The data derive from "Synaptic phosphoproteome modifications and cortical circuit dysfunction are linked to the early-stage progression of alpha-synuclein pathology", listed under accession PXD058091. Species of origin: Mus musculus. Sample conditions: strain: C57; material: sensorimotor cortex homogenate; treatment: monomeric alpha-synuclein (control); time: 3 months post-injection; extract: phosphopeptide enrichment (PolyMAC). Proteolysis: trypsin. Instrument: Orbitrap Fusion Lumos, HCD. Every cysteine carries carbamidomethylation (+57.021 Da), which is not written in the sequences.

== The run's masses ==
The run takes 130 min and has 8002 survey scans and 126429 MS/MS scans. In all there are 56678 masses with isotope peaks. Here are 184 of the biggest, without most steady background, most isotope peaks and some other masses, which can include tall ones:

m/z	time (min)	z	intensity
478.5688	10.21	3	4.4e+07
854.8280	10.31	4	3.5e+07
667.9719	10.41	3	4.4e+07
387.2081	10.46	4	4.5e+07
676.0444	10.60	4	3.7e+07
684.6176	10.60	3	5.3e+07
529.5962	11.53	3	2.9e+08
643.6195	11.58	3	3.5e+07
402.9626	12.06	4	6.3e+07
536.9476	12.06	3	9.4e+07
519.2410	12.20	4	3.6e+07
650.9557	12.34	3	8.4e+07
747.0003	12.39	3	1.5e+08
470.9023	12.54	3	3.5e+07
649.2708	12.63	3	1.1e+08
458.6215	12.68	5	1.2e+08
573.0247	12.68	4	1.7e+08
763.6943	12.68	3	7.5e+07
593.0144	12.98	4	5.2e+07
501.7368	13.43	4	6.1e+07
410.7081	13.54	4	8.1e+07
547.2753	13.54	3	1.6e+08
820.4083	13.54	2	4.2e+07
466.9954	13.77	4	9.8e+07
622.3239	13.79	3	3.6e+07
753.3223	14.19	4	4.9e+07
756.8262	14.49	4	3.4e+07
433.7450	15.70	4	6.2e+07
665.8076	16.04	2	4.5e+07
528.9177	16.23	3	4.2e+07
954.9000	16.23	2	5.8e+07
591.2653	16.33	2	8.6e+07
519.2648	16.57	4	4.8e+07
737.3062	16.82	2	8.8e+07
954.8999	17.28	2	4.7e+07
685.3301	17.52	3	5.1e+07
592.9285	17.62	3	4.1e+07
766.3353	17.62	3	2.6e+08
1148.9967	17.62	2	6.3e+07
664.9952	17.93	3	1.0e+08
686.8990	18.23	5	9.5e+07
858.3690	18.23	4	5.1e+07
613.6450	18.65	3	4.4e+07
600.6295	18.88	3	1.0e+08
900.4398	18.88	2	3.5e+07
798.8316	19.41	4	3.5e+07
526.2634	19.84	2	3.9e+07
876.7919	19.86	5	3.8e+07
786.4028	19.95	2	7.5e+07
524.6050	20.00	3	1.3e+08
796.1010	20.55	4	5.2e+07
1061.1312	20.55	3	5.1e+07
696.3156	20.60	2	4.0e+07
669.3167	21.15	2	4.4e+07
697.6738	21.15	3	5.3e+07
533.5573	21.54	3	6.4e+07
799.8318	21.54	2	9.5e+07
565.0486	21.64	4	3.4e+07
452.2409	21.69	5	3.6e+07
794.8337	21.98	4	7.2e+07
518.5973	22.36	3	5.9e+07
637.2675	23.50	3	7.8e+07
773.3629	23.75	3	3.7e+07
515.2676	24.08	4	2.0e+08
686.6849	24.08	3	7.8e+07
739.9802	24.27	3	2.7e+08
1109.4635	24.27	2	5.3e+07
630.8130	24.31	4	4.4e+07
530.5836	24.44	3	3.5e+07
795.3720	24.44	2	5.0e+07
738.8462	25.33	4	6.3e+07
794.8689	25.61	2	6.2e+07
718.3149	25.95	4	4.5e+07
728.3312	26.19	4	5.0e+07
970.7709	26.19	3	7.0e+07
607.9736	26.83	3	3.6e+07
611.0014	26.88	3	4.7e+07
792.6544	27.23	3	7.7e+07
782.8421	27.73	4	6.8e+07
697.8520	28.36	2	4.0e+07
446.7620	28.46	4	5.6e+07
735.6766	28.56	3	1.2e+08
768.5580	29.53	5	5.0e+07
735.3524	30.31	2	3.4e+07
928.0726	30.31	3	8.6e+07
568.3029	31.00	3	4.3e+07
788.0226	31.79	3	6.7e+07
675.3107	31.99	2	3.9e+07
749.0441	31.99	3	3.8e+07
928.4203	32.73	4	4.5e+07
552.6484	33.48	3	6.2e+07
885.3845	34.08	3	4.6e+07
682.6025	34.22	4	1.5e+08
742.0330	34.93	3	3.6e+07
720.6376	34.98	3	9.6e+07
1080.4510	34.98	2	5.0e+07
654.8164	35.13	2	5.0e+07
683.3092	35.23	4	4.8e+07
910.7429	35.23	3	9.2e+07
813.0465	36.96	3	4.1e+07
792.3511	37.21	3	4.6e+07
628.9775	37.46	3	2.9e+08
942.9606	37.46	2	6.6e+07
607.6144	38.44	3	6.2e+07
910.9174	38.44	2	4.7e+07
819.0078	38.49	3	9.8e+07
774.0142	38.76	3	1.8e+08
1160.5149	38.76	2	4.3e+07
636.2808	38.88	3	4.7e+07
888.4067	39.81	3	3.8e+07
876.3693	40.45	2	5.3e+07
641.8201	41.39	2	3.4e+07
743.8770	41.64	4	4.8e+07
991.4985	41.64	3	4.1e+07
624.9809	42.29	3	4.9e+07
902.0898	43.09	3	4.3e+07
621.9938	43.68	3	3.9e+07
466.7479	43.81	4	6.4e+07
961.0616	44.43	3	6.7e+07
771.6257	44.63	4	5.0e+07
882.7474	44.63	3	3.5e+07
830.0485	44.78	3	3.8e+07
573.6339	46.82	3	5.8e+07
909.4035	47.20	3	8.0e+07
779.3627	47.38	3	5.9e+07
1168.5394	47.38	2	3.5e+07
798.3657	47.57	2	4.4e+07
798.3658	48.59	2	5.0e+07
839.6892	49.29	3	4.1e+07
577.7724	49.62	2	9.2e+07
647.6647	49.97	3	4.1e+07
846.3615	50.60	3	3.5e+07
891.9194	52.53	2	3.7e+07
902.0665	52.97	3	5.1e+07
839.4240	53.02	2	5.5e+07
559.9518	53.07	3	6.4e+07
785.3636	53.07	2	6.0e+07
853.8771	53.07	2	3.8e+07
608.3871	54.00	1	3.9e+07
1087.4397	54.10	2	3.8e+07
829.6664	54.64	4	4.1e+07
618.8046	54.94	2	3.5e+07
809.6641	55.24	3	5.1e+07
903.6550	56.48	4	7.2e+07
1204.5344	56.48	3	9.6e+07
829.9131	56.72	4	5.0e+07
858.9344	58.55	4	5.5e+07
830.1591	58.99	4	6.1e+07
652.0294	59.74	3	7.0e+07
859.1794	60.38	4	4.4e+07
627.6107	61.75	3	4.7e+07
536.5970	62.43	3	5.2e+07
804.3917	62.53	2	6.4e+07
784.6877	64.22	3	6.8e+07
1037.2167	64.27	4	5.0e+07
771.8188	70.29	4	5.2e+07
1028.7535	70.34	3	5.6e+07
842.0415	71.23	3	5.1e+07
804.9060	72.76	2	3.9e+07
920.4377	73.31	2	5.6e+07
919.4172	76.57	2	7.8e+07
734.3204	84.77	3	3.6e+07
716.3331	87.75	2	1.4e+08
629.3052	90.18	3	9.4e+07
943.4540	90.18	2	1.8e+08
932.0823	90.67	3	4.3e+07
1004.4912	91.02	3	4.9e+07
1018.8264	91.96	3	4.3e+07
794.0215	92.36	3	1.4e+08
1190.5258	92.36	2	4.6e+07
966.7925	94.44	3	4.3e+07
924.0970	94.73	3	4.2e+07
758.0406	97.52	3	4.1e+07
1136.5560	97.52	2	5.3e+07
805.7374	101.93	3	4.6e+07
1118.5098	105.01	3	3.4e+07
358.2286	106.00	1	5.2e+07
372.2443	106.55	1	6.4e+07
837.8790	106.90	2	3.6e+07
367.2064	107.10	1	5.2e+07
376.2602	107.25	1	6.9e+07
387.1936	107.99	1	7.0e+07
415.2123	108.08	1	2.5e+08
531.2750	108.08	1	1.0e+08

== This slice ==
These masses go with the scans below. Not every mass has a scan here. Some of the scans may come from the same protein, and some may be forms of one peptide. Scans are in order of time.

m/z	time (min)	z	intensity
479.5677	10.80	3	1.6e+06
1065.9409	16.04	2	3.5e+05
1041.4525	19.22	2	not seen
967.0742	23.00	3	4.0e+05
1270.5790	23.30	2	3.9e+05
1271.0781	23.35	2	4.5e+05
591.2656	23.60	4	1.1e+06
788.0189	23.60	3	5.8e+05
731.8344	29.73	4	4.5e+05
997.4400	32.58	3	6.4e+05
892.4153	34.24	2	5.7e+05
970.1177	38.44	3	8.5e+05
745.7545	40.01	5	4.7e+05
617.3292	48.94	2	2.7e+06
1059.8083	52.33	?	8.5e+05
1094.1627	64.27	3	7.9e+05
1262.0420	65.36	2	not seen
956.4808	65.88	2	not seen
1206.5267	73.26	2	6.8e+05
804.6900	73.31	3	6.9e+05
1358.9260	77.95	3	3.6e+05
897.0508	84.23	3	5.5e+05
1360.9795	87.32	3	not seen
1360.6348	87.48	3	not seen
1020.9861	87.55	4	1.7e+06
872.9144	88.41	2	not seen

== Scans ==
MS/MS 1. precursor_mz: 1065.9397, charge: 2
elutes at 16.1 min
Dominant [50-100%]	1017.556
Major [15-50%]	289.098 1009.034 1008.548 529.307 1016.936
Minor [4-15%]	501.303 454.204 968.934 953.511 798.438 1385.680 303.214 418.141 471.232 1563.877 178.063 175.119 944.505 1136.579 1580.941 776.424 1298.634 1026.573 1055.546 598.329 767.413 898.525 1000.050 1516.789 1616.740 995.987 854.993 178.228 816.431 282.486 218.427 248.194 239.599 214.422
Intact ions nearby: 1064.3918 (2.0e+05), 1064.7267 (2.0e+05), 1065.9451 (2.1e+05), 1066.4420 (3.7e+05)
Peptide: CQETESNEEQSIS[+79.9663]PEKR, 98%
From: A-kinase anchor protein 12 (Akap12, Q9WTQ5)
Peak assignments:
mz,ion
175.119,y1
303.214,y2
529.307,y4
289.098,b2
418.141,b3
598.329,y5-98
798.438,y7-98
1055.546,y9-98
1298.634,y11-98
1385.680,y12-98

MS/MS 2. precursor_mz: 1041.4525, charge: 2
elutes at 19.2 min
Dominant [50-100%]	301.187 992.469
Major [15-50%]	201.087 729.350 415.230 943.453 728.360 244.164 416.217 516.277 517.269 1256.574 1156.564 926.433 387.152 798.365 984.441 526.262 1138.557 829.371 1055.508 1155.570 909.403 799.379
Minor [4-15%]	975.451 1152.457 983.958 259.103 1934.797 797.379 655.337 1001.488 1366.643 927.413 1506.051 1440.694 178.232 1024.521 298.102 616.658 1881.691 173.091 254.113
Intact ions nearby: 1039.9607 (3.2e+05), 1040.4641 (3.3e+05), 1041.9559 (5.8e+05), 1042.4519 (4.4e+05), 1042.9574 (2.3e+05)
Peptide: AEADASGNLTKES[+79.9663]PDTNGPK, 99%
From: A-kinase anchor protein 12 (Akap12, Q9WTQ5)
Peak assignments:
mz,ion
244.164,y2
301.187,y3
415.230,y4
516.277,y5
728.360,y7
1366.643,y12
201.087,b2
387.152,b4
829.371,b9
797.379,y8-98
926.433,y9-98
1155.570,y11-98
254.113,b3-18
1256.574,b13-98
173.091,a2
992.469,parent-98^2
259.103,internal SGN
1156.564,y11-98 isotope

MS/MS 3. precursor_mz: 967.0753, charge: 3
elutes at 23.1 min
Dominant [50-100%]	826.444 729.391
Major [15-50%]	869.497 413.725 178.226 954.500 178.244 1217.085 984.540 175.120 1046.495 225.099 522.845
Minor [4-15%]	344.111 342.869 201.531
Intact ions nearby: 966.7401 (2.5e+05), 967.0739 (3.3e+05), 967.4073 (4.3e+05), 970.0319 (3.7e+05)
Peptide: S[+79.9663]NS[+79.9663]PENRVPTQQSEDDQPPEEAKR via the M+1 peak, 20%; or SNS[+79.9663]PENRVPTQQS[+79.9663]EDDQPPEEAKR via the M+1 peak, 15%; or SNS[+79.9663]PENRVPT[+79.9663]QQSEDDQPPEEAKR via the M+1 peak, 10%; or S[+79.9663]NSPENRVPTQQS[+79.9663]EDDQPPEEAKR via the M+1 peak, 5%; or another sequence or form, 50%
Same sequence; the site is what is uncertain.
From: 480-kDa ankyrinG (Ank3, W6PPR4), if the peptide is right
Peak assignments, taking the likeliest candidate:
mz,ion
175.120,y1
729.391,y6
826.444,y7
413.725,y7^2
954.500,y8

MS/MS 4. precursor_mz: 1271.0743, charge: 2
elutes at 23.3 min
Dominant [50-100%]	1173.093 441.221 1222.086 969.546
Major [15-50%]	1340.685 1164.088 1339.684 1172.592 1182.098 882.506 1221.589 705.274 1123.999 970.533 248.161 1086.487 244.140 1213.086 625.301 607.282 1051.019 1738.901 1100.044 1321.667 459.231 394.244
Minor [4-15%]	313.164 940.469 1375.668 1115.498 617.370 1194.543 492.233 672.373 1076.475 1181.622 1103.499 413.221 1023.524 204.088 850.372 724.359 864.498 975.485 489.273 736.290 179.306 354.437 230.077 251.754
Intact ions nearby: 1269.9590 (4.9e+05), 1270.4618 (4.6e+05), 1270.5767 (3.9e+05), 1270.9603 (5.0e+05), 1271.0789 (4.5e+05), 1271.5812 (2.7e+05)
Peptide: RSS[+79.9663]QPS[+79.9663]PTTVPASDSPPAKQDVK via the M+1 peak, 30%; or RSS[+79.9663]QPSPTT[+79.9663]VPASDSPPAKQDVK via the M+1 peak, 20%; or RSS[+79.9663]QPSPT[+79.9663]TVPASDSPPAKQDVK via the M+1 peak, 15%; or RSSQPS[+79.9663]PTT[+79.9663]VPASDSPPAKQDVK via the M+1 peak, 5%; or another sequence or form, 30%
Same sequence; the site is what is uncertain.
From: MAP7 domain-containing protein 1 (Map7d1, A2AJI0), if the peptide is right
Peak assignments, taking the likeliest candidate:
mz,ion
489.273,y4
617.370,y5
882.506,y8
969.546,y9
1339.684,y13
244.140,b2
864.498,y8-18
1321.667,y13-18
1100.044,y21-98^2
313.164,b3-98
441.221,b4-98
705.274,b6-98
1103.499,b10-98
1221.589,parent-98^2
1222.086,parent-98^2 isotope
1340.685,y13 isotope

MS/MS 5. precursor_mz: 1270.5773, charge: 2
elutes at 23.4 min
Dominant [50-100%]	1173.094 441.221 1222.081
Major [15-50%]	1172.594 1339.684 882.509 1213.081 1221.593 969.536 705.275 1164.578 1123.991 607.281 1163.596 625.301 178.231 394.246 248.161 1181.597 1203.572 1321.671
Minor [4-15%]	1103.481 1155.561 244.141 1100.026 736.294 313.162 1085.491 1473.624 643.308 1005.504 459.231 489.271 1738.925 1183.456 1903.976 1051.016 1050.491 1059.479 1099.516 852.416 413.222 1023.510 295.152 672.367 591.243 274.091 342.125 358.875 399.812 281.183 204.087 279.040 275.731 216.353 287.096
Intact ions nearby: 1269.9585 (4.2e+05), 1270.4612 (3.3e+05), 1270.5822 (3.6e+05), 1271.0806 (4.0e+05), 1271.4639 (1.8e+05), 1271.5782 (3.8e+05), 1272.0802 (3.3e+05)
Peptide: RSS[+79.9663]QPS[+79.9663]PTTVPASDSPPAKQDVK, 45%; or RSS[+79.9663]QPSPT[+79.9663]TVPASDSPPAKQDVK, 25%; or RSS[+79.9663]QPSPTT[+79.9663]VPASDSPPAKQDVK, 10%; or another sequence or form, 20%
Same sequence; the site is what is uncertain.
From: MAP7 domain-containing protein 1 (Map7d1, A2AJI0), if the peptide is right
Peak assignments, taking the likeliest candidate:
mz,ion
489.271,y4
882.509,y8
969.536,y9
1339.684,y13
244.141,b2
1321.671,y13-18
1903.976,y19-98
1100.026,y21-98^2
313.162,b3-98
441.221,b4-98
705.275,b6-98
1103.481,b10-98
1183.456,b10-18
1473.624,b14-98
1221.593,parent-98^2
394.246,internal PPAK

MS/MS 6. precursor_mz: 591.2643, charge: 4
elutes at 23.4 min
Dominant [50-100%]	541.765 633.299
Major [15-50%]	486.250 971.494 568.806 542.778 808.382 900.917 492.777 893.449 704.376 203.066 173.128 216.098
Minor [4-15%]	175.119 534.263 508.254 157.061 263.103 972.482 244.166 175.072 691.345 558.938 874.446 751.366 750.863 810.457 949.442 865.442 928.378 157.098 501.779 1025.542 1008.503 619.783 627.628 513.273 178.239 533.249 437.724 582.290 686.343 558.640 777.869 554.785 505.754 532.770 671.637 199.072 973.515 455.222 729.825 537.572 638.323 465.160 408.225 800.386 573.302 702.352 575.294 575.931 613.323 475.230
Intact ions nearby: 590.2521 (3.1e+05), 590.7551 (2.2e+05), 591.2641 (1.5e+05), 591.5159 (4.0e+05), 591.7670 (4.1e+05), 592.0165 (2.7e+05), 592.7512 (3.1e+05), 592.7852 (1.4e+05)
Peptide: SDFDPGQDTYQHPPKDSSGQR, 99%
From: Aconitate hydratase, mitochondrial (Aco2, Q99KI0)
Peak assignments:
mz,ion
175.119,y1
534.263,y5
874.446,y8
437.724,y8^2
971.494,y9
486.250,y9^2
554.785,y10^2
750.863,y13^2
808.382,y14^2
900.917,y16^2
949.442,y17^2
633.299,y17^3
671.637,y18^3
203.066,b2
465.160,b4
691.345,y12-18^2
175.072,a2
751.366,y13^2 isotope

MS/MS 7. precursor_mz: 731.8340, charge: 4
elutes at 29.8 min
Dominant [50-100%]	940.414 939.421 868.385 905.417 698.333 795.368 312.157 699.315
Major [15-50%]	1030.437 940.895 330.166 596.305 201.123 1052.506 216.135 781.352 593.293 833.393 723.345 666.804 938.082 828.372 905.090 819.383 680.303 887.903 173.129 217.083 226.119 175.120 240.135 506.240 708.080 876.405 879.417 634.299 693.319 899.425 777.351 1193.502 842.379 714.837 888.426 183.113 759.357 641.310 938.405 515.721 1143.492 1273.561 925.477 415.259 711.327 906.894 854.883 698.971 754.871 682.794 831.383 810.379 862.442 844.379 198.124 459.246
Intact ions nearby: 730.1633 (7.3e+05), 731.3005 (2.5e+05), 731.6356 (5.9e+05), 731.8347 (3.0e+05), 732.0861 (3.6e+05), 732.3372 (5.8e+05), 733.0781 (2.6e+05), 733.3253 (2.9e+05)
Peptide: ISEIPNRDGHAT[+79.9663]DEEKLASTSSCAQK, 90%
From: Transforming acidic coiled-coil-containing protein 1 (Tacc1, Q6Y685)
Peak assignments:
mz,ion
506.240,y4
680.303,y6
781.352,y7
868.385,y8
939.421,y9
1052.506,y10
201.123,b2
330.166,b3
925.477,b8
711.327,y13-17^2
183.113,b2-18
312.157,b3-18
759.357,b14-98^2
173.129,a2

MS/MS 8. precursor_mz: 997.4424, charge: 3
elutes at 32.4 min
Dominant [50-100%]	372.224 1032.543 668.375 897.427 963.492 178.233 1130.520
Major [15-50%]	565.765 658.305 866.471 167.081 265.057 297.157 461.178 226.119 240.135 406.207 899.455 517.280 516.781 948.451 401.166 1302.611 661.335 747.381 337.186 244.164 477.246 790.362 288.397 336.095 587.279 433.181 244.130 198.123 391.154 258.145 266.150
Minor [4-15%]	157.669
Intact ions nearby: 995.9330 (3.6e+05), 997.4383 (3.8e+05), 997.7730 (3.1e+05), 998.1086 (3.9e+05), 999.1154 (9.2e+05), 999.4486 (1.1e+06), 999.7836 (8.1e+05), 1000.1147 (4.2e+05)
Peptide: AAEEKEPAAPAS[+79.9663]PAPS[+79.9663]PVPS[+79.9663]PTPAQPQK, 80%; or another sequence or form, 20%
From: MAP7 domain-containing protein 1 (Map7d1, A2AJI0), if the peptide is right
Peak assignments:
mz,ion
372.224,y3
668.375,y6
866.471,y8
1130.520,y10
565.765,y10^2
401.166,b4
658.305,b6
897.427,b9
258.145,y2-17
1032.543,y10-98
516.781,y10-98^2
244.130,a3
198.123,internal QP-28
226.119,internal QP
240.135,internal PAA
265.057,internal S[+79.9663]P
266.150,internal PAP
297.157,internal PAQ
336.095,internal PAS[+79.9663]
337.186,internal PAAP
461.178,internal PS[+79.9663]PV
517.280,y10-98^2 isotope

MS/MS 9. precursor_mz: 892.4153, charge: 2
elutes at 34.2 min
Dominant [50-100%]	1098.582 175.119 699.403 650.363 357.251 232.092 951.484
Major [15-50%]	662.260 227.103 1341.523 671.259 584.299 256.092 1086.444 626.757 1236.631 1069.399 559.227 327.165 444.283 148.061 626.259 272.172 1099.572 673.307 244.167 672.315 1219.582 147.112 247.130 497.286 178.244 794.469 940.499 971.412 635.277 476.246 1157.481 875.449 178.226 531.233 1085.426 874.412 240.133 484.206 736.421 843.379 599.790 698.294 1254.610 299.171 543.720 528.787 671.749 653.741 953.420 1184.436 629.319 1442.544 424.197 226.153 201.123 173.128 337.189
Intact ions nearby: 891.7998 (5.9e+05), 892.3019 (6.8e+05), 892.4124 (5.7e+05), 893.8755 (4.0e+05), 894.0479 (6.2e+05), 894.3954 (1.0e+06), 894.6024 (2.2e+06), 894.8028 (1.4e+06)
Peptide: SGSLS[+79.9663]SSPSNTPSASPLK, 50%; or SGSLSSS[+79.9663]PSNTPSASPLK, 25%; or SGSLSS[+79.9663]SPSNTPSASPLK, 10%
Same sequence; the site is what is uncertain.
From: 480-kDa ankyrinG (Ank3, W6PPR4)
Peak assignments, taking the likeliest candidate:
mz,ion
147.112,y1
357.251,y3
444.283,y4
699.403,y7
1098.582,y11
232.092,b3
1085.426,b11
584.299,y12-18^2
327.165,b4-18

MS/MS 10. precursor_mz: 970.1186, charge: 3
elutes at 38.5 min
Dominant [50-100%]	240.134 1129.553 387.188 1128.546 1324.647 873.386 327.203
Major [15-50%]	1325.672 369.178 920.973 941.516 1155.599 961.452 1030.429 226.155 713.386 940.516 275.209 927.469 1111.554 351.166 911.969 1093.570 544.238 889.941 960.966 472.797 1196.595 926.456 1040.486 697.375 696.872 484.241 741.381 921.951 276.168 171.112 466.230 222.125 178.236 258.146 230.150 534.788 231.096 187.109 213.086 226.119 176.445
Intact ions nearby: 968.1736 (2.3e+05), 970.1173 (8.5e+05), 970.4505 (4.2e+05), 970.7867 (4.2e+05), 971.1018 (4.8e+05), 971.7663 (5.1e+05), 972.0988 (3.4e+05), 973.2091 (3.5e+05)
Peptide: EKEPTKPLES[+79.9663]PTS[+79.9663]PVSNETTSSFKK, 45%; or EKEPTKPLESPT[+79.9663]S[+79.9663]PVSNETTSSFKK, 15%; or EKEPTKPLES[+79.9663]PT[+79.9663]SPVSNETTSSFKK, 15%; or another sequence or form, 25%
Same sequence; the site is what is uncertain.
From: A-kinase anchor protein 12 (Akap12, Q9WTQ5), if the peptide is right
Peak assignments, taking the likeliest candidate:
mz,ion
275.209,y2
927.469,y8
1128.546,y10
258.146,b2
387.188,b3
484.241,b4
713.386,b6
240.134,b2-18
369.178,b3-18
466.230,b4-18
230.150,a2
327.203,internal PTK
1129.553,y10 isotope

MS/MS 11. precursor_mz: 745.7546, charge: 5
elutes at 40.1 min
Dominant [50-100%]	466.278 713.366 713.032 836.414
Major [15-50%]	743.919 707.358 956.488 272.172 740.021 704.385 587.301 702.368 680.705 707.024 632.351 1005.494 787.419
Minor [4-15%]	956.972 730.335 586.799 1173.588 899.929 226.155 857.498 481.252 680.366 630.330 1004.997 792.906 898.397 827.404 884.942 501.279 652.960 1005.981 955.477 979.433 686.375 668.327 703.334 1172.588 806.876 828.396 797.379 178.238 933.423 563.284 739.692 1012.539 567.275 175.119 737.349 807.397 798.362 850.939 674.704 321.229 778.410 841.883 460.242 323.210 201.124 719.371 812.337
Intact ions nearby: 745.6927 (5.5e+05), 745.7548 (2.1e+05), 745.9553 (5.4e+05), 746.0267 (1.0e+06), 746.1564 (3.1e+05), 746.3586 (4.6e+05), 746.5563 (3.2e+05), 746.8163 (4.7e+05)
Peptide: ARPSS[+79.9663]PSTTWHRPASPCPSPGPGHALPPKPPS[+79.9663]PR, 35%; or ARPS[+79.9663]SPSTTWHRPASPCPSPGPGHALPPKPPS[+79.9663]PR, 10%; or another sequence or form, 55%
Same sequence; the site is what is uncertain.
From: MAP7 domain-containing protein 1 (Map7d1, A2AJI0), if the peptide is right
Peak assignments, taking the likeliest candidate:
mz,ion
175.119,y1
272.172,y2
955.477,y8
792.906,y15^2
836.414,y16^2
884.942,y17^2
806.876,b14^2
652.960,b17^3
857.498,y8-98
707.358,y13-17^2
743.919,y15-98^2
481.252,b5-98
798.362,b14-17^2
841.883,b15-17^2
323.210,internal PPK

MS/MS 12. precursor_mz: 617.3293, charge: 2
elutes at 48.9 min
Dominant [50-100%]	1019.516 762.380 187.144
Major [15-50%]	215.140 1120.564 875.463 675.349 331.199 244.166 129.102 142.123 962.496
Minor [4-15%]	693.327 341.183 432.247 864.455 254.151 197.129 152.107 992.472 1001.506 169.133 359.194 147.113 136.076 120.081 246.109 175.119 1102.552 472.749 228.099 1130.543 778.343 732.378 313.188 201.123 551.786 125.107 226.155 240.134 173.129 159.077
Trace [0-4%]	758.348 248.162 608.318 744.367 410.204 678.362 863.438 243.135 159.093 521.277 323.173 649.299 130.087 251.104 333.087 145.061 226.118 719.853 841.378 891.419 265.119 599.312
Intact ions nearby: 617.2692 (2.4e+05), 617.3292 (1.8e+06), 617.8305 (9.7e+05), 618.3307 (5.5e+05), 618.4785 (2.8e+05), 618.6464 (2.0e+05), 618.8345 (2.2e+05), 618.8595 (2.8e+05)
Peptide: LTGSLSGWTSPK, 99%
From: Aconitate hydratase, mitochondrial (Aco2, Q99KI0)
Peak assignments:
mz,ion
147.113,y1
244.166,y2
331.199,y3
432.247,y4
675.349,y6
762.380,y7
875.463,y8
962.496,y9
1019.516,y10
1120.564,y11
215.140,b2
359.194,b4
129.102,y1-18
130.087,y1-17
226.155,y2-18
313.188,y3-18
744.367,y7-18
472.749,y9-18^2
1001.506,y10-18
1102.552,y11-18
551.786,y11-18^2
197.129,b2-18
254.151,b3-18
341.183,b4-18
187.144,a2
608.318,parent-18^2
145.061,internal GS
159.077,internal TG
173.129,internal SL-28
201.123,internal SL
228.099,internal TGS-18
246.109,internal TGS
159.093,immonium W

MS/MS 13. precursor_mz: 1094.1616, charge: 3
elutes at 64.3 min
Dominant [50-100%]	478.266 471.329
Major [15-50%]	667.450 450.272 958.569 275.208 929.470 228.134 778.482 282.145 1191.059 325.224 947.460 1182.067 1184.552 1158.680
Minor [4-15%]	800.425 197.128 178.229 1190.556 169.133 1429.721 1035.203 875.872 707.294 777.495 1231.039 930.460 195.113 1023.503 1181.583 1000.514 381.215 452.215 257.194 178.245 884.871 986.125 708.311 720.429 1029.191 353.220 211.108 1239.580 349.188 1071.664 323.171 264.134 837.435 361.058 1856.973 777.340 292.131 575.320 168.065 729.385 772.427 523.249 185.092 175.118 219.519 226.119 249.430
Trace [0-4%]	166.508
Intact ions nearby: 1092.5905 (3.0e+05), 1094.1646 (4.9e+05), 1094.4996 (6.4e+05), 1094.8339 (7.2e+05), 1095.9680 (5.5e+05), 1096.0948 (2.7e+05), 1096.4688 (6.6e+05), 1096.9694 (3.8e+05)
Peptide: VQPPS[+79.9663]PVPPGAEASDS[+79.9663]SDDESLYQPVPVKK, 30%; or VQPPS[+79.9663]PVPPGAEASDSS[+79.9663]DDESLYQPVPVKK, 30%; or VQPPS[+79.9663]PVPPGAEAS[+79.9663]DSSDDESLYQPVPVKK, 10%; or VQPPSPVPPGAEAS[+79.9663]DSS[+79.9663]DDESLYQPVPVKK, 5%; or another sequence or form, 25%
Same sequence; the site is what is uncertain.
From: 480-kDa ankyrinG (Ank3, W6PPR4), if the peptide is right
Peak assignments, taking the likeliest candidate:
mz,ion
275.208,y2
471.329,y4
667.450,y6
958.569,y8
1071.664,y9
1158.680,y10
228.134,b2
778.482,y7-17
211.108,b2-17
226.119,internal PGA
323.171,internal QPP
325.224,internal PVK
452.215,internal PPGAE
523.249,internal PPGAEA

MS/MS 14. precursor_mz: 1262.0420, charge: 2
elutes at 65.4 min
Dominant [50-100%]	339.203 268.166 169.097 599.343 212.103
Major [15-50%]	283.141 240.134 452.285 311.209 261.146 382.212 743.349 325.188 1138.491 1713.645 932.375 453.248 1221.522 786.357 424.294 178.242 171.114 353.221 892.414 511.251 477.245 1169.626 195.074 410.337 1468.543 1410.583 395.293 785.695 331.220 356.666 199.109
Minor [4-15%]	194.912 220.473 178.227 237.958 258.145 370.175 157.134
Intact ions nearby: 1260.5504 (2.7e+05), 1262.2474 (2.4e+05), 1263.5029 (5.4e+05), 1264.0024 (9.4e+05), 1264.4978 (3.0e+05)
Peptide: not identified

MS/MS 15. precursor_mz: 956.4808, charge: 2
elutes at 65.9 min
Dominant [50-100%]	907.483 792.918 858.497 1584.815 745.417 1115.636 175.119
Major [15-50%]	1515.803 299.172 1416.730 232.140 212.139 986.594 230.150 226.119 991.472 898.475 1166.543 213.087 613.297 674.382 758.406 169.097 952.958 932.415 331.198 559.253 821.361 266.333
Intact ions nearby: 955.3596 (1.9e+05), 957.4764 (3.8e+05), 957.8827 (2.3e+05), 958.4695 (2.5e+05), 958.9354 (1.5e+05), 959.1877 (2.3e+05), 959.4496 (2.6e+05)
Peptide: TKS[+79.9663]VGEDEKLASLLEGR, 99%
From: SH3 and multiple ankyrin repeat domains protein 3 (Shank3, Q4ACU6)
Peak assignments:
mz,ion
175.119,y1
232.140,y2
674.382,y6
745.417,y7
858.497,y8
986.594,y9
1115.636,y10
1416.730,y13
1515.803,y14
758.406,y14^2
230.150,b2
1584.815,y15-98
792.918,y15-98^2
212.139,b2-18
299.172,b3-98
907.483,parent-98^2

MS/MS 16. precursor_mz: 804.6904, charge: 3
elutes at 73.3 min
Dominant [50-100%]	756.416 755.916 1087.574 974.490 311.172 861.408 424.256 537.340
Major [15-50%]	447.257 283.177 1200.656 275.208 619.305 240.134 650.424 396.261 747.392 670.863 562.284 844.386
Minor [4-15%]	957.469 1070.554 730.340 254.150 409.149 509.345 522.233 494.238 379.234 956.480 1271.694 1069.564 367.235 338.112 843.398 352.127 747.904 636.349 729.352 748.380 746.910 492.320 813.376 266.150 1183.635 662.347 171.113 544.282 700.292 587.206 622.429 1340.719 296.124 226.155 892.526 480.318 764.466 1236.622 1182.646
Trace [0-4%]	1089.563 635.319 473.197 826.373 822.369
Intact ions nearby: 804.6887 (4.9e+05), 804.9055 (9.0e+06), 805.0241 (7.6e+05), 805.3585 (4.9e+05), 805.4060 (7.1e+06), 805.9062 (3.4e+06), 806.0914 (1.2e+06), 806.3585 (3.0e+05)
Peptide: APVS[+79.9663]VACGGESPLDGICLSEADK, 30%; or APVSVACGGES[+79.9663]PLDGICLSEADK, 25%; or CPY[+79.9663]CPDRFHYGIGLANHVR, 10%; or another sequence or form, 35%
From: Transforming acidic coiled-coil-containing protein 1 (Tacc1, Q6Y685), if the peptide is right
Peak assignments, taking the likeliest candidate:
mz,ion
662.347,y6
822.369,y7

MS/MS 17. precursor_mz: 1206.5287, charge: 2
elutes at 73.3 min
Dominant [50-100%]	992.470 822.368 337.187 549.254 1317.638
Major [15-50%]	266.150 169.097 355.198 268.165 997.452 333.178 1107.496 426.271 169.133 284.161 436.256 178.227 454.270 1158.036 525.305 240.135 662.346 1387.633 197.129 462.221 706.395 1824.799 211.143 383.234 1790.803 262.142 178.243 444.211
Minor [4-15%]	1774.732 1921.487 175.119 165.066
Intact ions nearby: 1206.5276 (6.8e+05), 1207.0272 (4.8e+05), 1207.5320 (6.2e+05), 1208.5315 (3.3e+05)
Peptide: APVSVACGGES[+79.9663]PLDGICLSEADK, 99%
From: Transforming acidic coiled-coil-containing protein 1 (Tacc1, Q6Y685)
Peak assignments:
mz,ion
262.142,y2
333.178,y3
462.221,y4
549.254,y5
662.346,y6
822.368,y7
992.470,y9
1107.496,y10
1317.638,y12
169.097,b2
268.165,b3
355.198,b4
454.270,b5
525.305,b6
444.211,y4-18
337.187,b4-18
436.256,b5-18
997.452,b11-98
426.271,a5
169.133,internal PV-28
197.129,internal PV
211.143,internal PL
266.150,internal PVS-18
284.161,internal PVS

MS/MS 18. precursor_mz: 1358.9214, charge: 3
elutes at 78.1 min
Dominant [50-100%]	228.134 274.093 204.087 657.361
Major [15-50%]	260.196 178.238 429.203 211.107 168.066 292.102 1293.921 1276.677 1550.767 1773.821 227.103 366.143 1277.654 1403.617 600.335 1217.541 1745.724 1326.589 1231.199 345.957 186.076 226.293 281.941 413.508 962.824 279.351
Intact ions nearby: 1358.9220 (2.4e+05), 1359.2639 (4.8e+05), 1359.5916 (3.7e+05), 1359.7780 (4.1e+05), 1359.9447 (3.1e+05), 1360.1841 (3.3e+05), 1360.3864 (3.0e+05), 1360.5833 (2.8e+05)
Peptide: ASAPEKLS[+79.9663]DGEYIS[+79.9663]DGEEGEDAITGDTDKYLGPQDLK via the M+1 peak, 15%; or ASAPEKLS[+79.9663]DGEY[+79.9663]ISDGEEGEDAITGDTDKYLGPQDLK via the M+1 peak, 10%; or AS[+79.9663]APEKLSDGEYIS[+79.9663]DGEEGEDAITGDTDKYLGPQDLK via the M+1 peak, 10%; or AS[+79.9663]APEKLS[+79.9663]DGEYISDGEEGEDAITGDTDKYLGPQDLK via the M+1 peak, 10%; or another sequence or form, 55%
Same sequence; the site is what is uncertain.
From: 480-kDa ankyrinG (Ank3, W6PPR4), if the peptide is right
Peak assignments, taking the likeliest candidate:
mz,ion
260.196,y2
600.335,y5
657.361,y6
1277.654,y11
1550.767,y14
1745.724,y31^2

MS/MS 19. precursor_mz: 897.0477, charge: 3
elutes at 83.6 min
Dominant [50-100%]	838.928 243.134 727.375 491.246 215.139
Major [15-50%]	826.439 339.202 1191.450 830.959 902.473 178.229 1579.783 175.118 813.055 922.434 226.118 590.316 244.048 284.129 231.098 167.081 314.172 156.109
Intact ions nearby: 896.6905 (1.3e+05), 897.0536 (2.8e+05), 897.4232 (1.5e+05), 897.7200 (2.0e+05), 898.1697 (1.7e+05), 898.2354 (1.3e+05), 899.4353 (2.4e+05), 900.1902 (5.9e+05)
Peptide: LEASYS[+79.9663]DS[+79.9663]PPGEEDLLVHVAEGSK, 35%; or LEAS[+79.9663]YSDS[+79.9663]PPGEEDLLVHVAEGSK, 25%; or LEASY[+79.9663]SDS[+79.9663]PPGEEDLLVHVAEGSK, 25%; or another sequence or form, 15%
Same sequence; the site is what is uncertain.
From: Autophagy-related protein 9A (Atg9a, Q68FE2)
Peak assignments, taking the likeliest candidate:
mz,ion
491.246,y5
590.316,y6
727.375,y7
826.439,y8
1579.783,y15
838.928,y16^2
922.434,y17^2
243.134,b2
314.172,b3
215.139,a2

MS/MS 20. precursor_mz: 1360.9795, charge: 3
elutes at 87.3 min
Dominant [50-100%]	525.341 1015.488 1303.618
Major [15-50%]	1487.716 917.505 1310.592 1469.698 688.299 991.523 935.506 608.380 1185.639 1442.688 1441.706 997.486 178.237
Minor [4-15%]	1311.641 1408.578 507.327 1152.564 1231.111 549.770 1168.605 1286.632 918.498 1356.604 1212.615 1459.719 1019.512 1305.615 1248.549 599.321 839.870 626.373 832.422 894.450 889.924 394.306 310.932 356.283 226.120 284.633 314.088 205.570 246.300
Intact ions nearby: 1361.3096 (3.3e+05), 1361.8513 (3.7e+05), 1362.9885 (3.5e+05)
Peptide: IPQEPRPSPEGDPSPPPPPTPMSALVPDT[+79.9663]PPDT[+79.9663]PPALK via the M+1 peak, 55%; or another sequence or form, 45%
From: MAP7 domain-containing protein 1 (Map7d1, A2AJI0), if the peptide is right
Peak assignments:
mz,ion
525.341,y5
1015.488,y9
1408.578,y12
1303.618,b12
1487.716,b14
889.924,b17^2
1442.688,b28^2
608.380,y6-98
917.505,y9-98
997.486,y9-18
549.770,y10-98^2
1310.592,y12-98
1469.698,b14-18
832.422,b16-18^2
1459.719,a14
226.120,internal PQ
599.321,internal PMSALV

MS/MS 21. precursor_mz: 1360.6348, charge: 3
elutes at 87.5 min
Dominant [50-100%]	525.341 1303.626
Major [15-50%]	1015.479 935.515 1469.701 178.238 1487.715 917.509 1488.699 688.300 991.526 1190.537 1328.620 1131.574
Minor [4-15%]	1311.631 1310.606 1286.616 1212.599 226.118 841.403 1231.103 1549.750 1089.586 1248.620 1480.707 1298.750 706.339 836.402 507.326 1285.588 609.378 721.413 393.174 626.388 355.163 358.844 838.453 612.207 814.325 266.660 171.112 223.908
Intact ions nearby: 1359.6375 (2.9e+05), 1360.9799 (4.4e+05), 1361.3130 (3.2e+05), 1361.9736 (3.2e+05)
Peptide: IPQEPRPSPEGDPSPPPPPT[+79.9663]PMSALVPDT[+79.9663]PPDTPPALK, 55%; or IPQEPRPSPEGDPSPPPPPTPMS[+79.9663]ALVPDT[+79.9663]PPDTPPALK, 25%; or IPQEPRPSPEGDPS[+79.9663]PPPPPTPMSALVPDT[+79.9663]PPDTPPALK, 5%; or another sequence or form, 15%
Same sequence; the site is what is uncertain.
From: MAP7 domain-containing protein 1 (Map7d1, A2AJI0)
Peak assignments, taking the likeliest candidate:
mz,ion
525.341,y5
626.388,y6
838.453,y8
935.515,y9
1328.620,y12
721.413,b6
1131.574,b10
1303.626,b12
1487.715,b14
841.403,b16^2
917.509,y9-18
1310.606,y12-18
1286.616,b12-17
1469.701,b14-18
226.118,internal PQ
355.163,internal PQE

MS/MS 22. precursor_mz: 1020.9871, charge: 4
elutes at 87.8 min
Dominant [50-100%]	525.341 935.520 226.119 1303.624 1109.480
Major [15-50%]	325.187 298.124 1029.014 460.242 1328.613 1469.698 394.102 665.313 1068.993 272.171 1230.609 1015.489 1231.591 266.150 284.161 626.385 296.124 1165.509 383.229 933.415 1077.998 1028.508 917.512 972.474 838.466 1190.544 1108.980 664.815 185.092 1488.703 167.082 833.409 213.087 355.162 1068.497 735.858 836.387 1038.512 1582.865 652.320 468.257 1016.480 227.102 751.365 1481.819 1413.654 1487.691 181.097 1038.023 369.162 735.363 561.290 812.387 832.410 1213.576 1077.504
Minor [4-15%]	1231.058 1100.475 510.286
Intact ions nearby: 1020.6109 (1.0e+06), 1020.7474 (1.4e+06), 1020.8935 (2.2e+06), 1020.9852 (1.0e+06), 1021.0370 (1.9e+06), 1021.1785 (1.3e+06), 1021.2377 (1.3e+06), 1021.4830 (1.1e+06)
Peptide: IPQEPRPSPEGDPS[+79.9663]PPPPPTPMSALVPDT[+79.9663]PPDTPPALK via the M+1 peak, 50%; or IPQEPRPSPEGDPSPPPPPT[+79.9663]PMSALVPDT[+79.9663]PPDTPPALK via the M+1 peak, 10%; or another sequence or form, 40%
Same sequence; the site is what is uncertain.
From: MAP7 domain-containing protein 1 (Map7d1, A2AJI0), if the peptide is right
Peak assignments, taking the likeliest candidate:
mz,ion
525.341,y5
626.385,y6
838.466,y8
935.520,y9
468.257,y9^2
1328.613,y12
664.815,y12^2
1303.624,b12
652.320,b12^2
1077.504,b20^2
917.512,y9-18
1469.698,b14-98
735.363,b14-98^2
832.410,b16-98^2
1028.508,b20-98^2
1068.497,b20-18^2
1068.993,b20-17^2
1016.480,parent-17^4
266.150,internal PPA
355.162,internal PQE
394.102,internal PDT[+79.9663]
665.313,y12^2 isotope
735.858,b14-98^2 isotope
1029.014,b20-98^2 isotope
1077.998,b20^2 isotope

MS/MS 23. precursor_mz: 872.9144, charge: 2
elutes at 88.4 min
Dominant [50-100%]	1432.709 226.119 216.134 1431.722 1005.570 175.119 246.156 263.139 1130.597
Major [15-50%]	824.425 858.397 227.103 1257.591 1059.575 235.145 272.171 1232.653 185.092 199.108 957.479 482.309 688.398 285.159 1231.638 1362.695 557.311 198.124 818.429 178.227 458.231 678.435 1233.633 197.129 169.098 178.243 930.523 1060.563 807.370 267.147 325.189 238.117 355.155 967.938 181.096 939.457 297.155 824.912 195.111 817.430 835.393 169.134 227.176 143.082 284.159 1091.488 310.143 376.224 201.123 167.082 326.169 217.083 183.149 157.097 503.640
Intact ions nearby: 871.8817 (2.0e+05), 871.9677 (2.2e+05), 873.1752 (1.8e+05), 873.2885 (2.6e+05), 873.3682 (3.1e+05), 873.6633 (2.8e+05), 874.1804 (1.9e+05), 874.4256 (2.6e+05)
Peptide: SKS[+79.9663]MTAELEELASIR, 98%
From: SH3 and multiple ankyrin repeat domains protein 3 (Shank3, Q4ACU6)
Peak assignments:
mz,ion
175.119,y1
688.398,y6
817.430,y7
930.523,y8
1059.575,y9
1130.597,y10
1231.638,y11
1362.695,y12
216.134,b2
1431.722,y13-98
198.124,b2-18
199.108,b2-17
285.159,b3-98

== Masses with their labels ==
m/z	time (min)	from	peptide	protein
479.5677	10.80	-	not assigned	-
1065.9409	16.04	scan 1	CQETESNEEQSIS[+79.9663]PEKR	Akap12
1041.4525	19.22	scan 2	AEADASGNLTKES[+79.9663]PDTNGPK	Akap12
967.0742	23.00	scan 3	S[+79.9663]NS[+79.9663]PENRVPTQQSEDDQPPEEAKR via the M+1 peak (only a guess)	Ank3, if the peptide is right
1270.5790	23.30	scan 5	RSS[+79.9663]QPS[+79.9663]PTTVPASDSPPAKQDVK (only a guess)	Map7d1, if the peptide is right
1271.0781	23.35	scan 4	RSS[+79.9663]QPS[+79.9663]PTTVPASDSPPAKQDVK via the M+1 peak (only a guess)	Map7d1, if the peptide is right
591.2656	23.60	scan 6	SDFDPGQDTYQHPPKDSSGQR	Aco2
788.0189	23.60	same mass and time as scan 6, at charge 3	SDFDPGQDTYQHPPKDSSGQR	Aco2
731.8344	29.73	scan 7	ISEIPNRDGHAT[+79.9663]DEEKLASTSSCAQK	Tacc1
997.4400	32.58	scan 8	AAEEKEPAAPAS[+79.9663]PAPS[+79.9663]PVPS[+79.9663]PTPAQPQK (uncertain)	Map7d1, if the peptide is right
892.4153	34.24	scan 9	SGSLS[+79.9663]SSPSNTPSASPLK (site uncertain)	Ank3
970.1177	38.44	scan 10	EKEPTKPLES[+79.9663]PTS[+79.9663]PVSNETTSSFKK (only a guess)	Akap12, if the peptide is right
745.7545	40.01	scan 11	ARPSS[+79.9663]PSTTWHRPASPCPSPGPGHALPPKPPS[+79.9663]PR (only a guess)	Map7d1, if the peptide is right
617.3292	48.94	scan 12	LTGSLSGWTSPK	Aco2
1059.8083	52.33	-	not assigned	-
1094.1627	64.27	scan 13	VQPPS[+79.9663]PVPPGAEASDS[+79.9663]SDDESLYQPVPVKK (only a guess)	Ank3, if the peptide is right
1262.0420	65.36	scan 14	not assigned	-
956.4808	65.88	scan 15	TKS[+79.9663]VGEDEKLASLLEGR	Shank3
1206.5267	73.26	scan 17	APVSVACGGES[+79.9663]PLDGICLSEADK	Tacc1
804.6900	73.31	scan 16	APVS[+79.9663]VACGGESPLDGICLSEADK (only a guess)	Tacc1, if the peptide is right
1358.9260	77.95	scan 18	ASAPEKLS[+79.9663]DGEYIS[+79.9663]DGEEGEDAITGDTDKYLGPQDLK via the M+1 peak (only a guess)	Ank3, if the peptide is right
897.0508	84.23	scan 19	LEASYS[+79.9663]DS[+79.9663]PPGEEDLLVHVAEGSK (site uncertain)	Atg9a
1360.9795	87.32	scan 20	IPQEPRPSPEGDPSPPPPPTPMSALVPDT[+79.9663]PPDT[+79.9663]PPALK via the M+1 peak (uncertain)	Map7d1, if the peptide is right
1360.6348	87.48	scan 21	IPQEPRPSPEGDPSPPPPPT[+79.9663]PMSALVPDT[+79.9663]PPDTPPALK (site uncertain)	Map7d1
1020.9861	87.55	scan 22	IPQEPRPSPEGDPS[+79.9663]PPPPPTPMSALVPDT[+79.9663]PPDTPPALK via the M+1 peak (only a guess)	Map7d1, if the peptide is right
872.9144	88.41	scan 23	SKS[+79.9663]MTAELEELASIR	Shank3

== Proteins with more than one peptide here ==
- Scans 1 and 2: 2 peptides of A-kinase anchor protein 12 (Akap12, Q9WTQ5). These scans cover residues 1280-1296 and 1633-1652 of its 1684 residues. Scan 10 may belong here too.
- Scans 6 and 12: 2 peptides of Aconitate hydratase, mitochondrial (Aco2, Q99KI0). These scans cover residues 234-245 and 535-555 of its 780 residues.
- Scans 7 and 17: 2 peptides of Transforming acidic coiled-coil-containing protein 1 (Tacc1, Q6Y685). These scans cover residues 490-515 and 550-572 of its 774 residues. Scan 16 may belong here too.
- Scans 15 and 23: 2 peptides of SH3 and multiple ankyrin repeat domains protein 3 (Shank3, Q4ACU6). These scans cover residues 692-706 and 779-795 of its 1730 residues.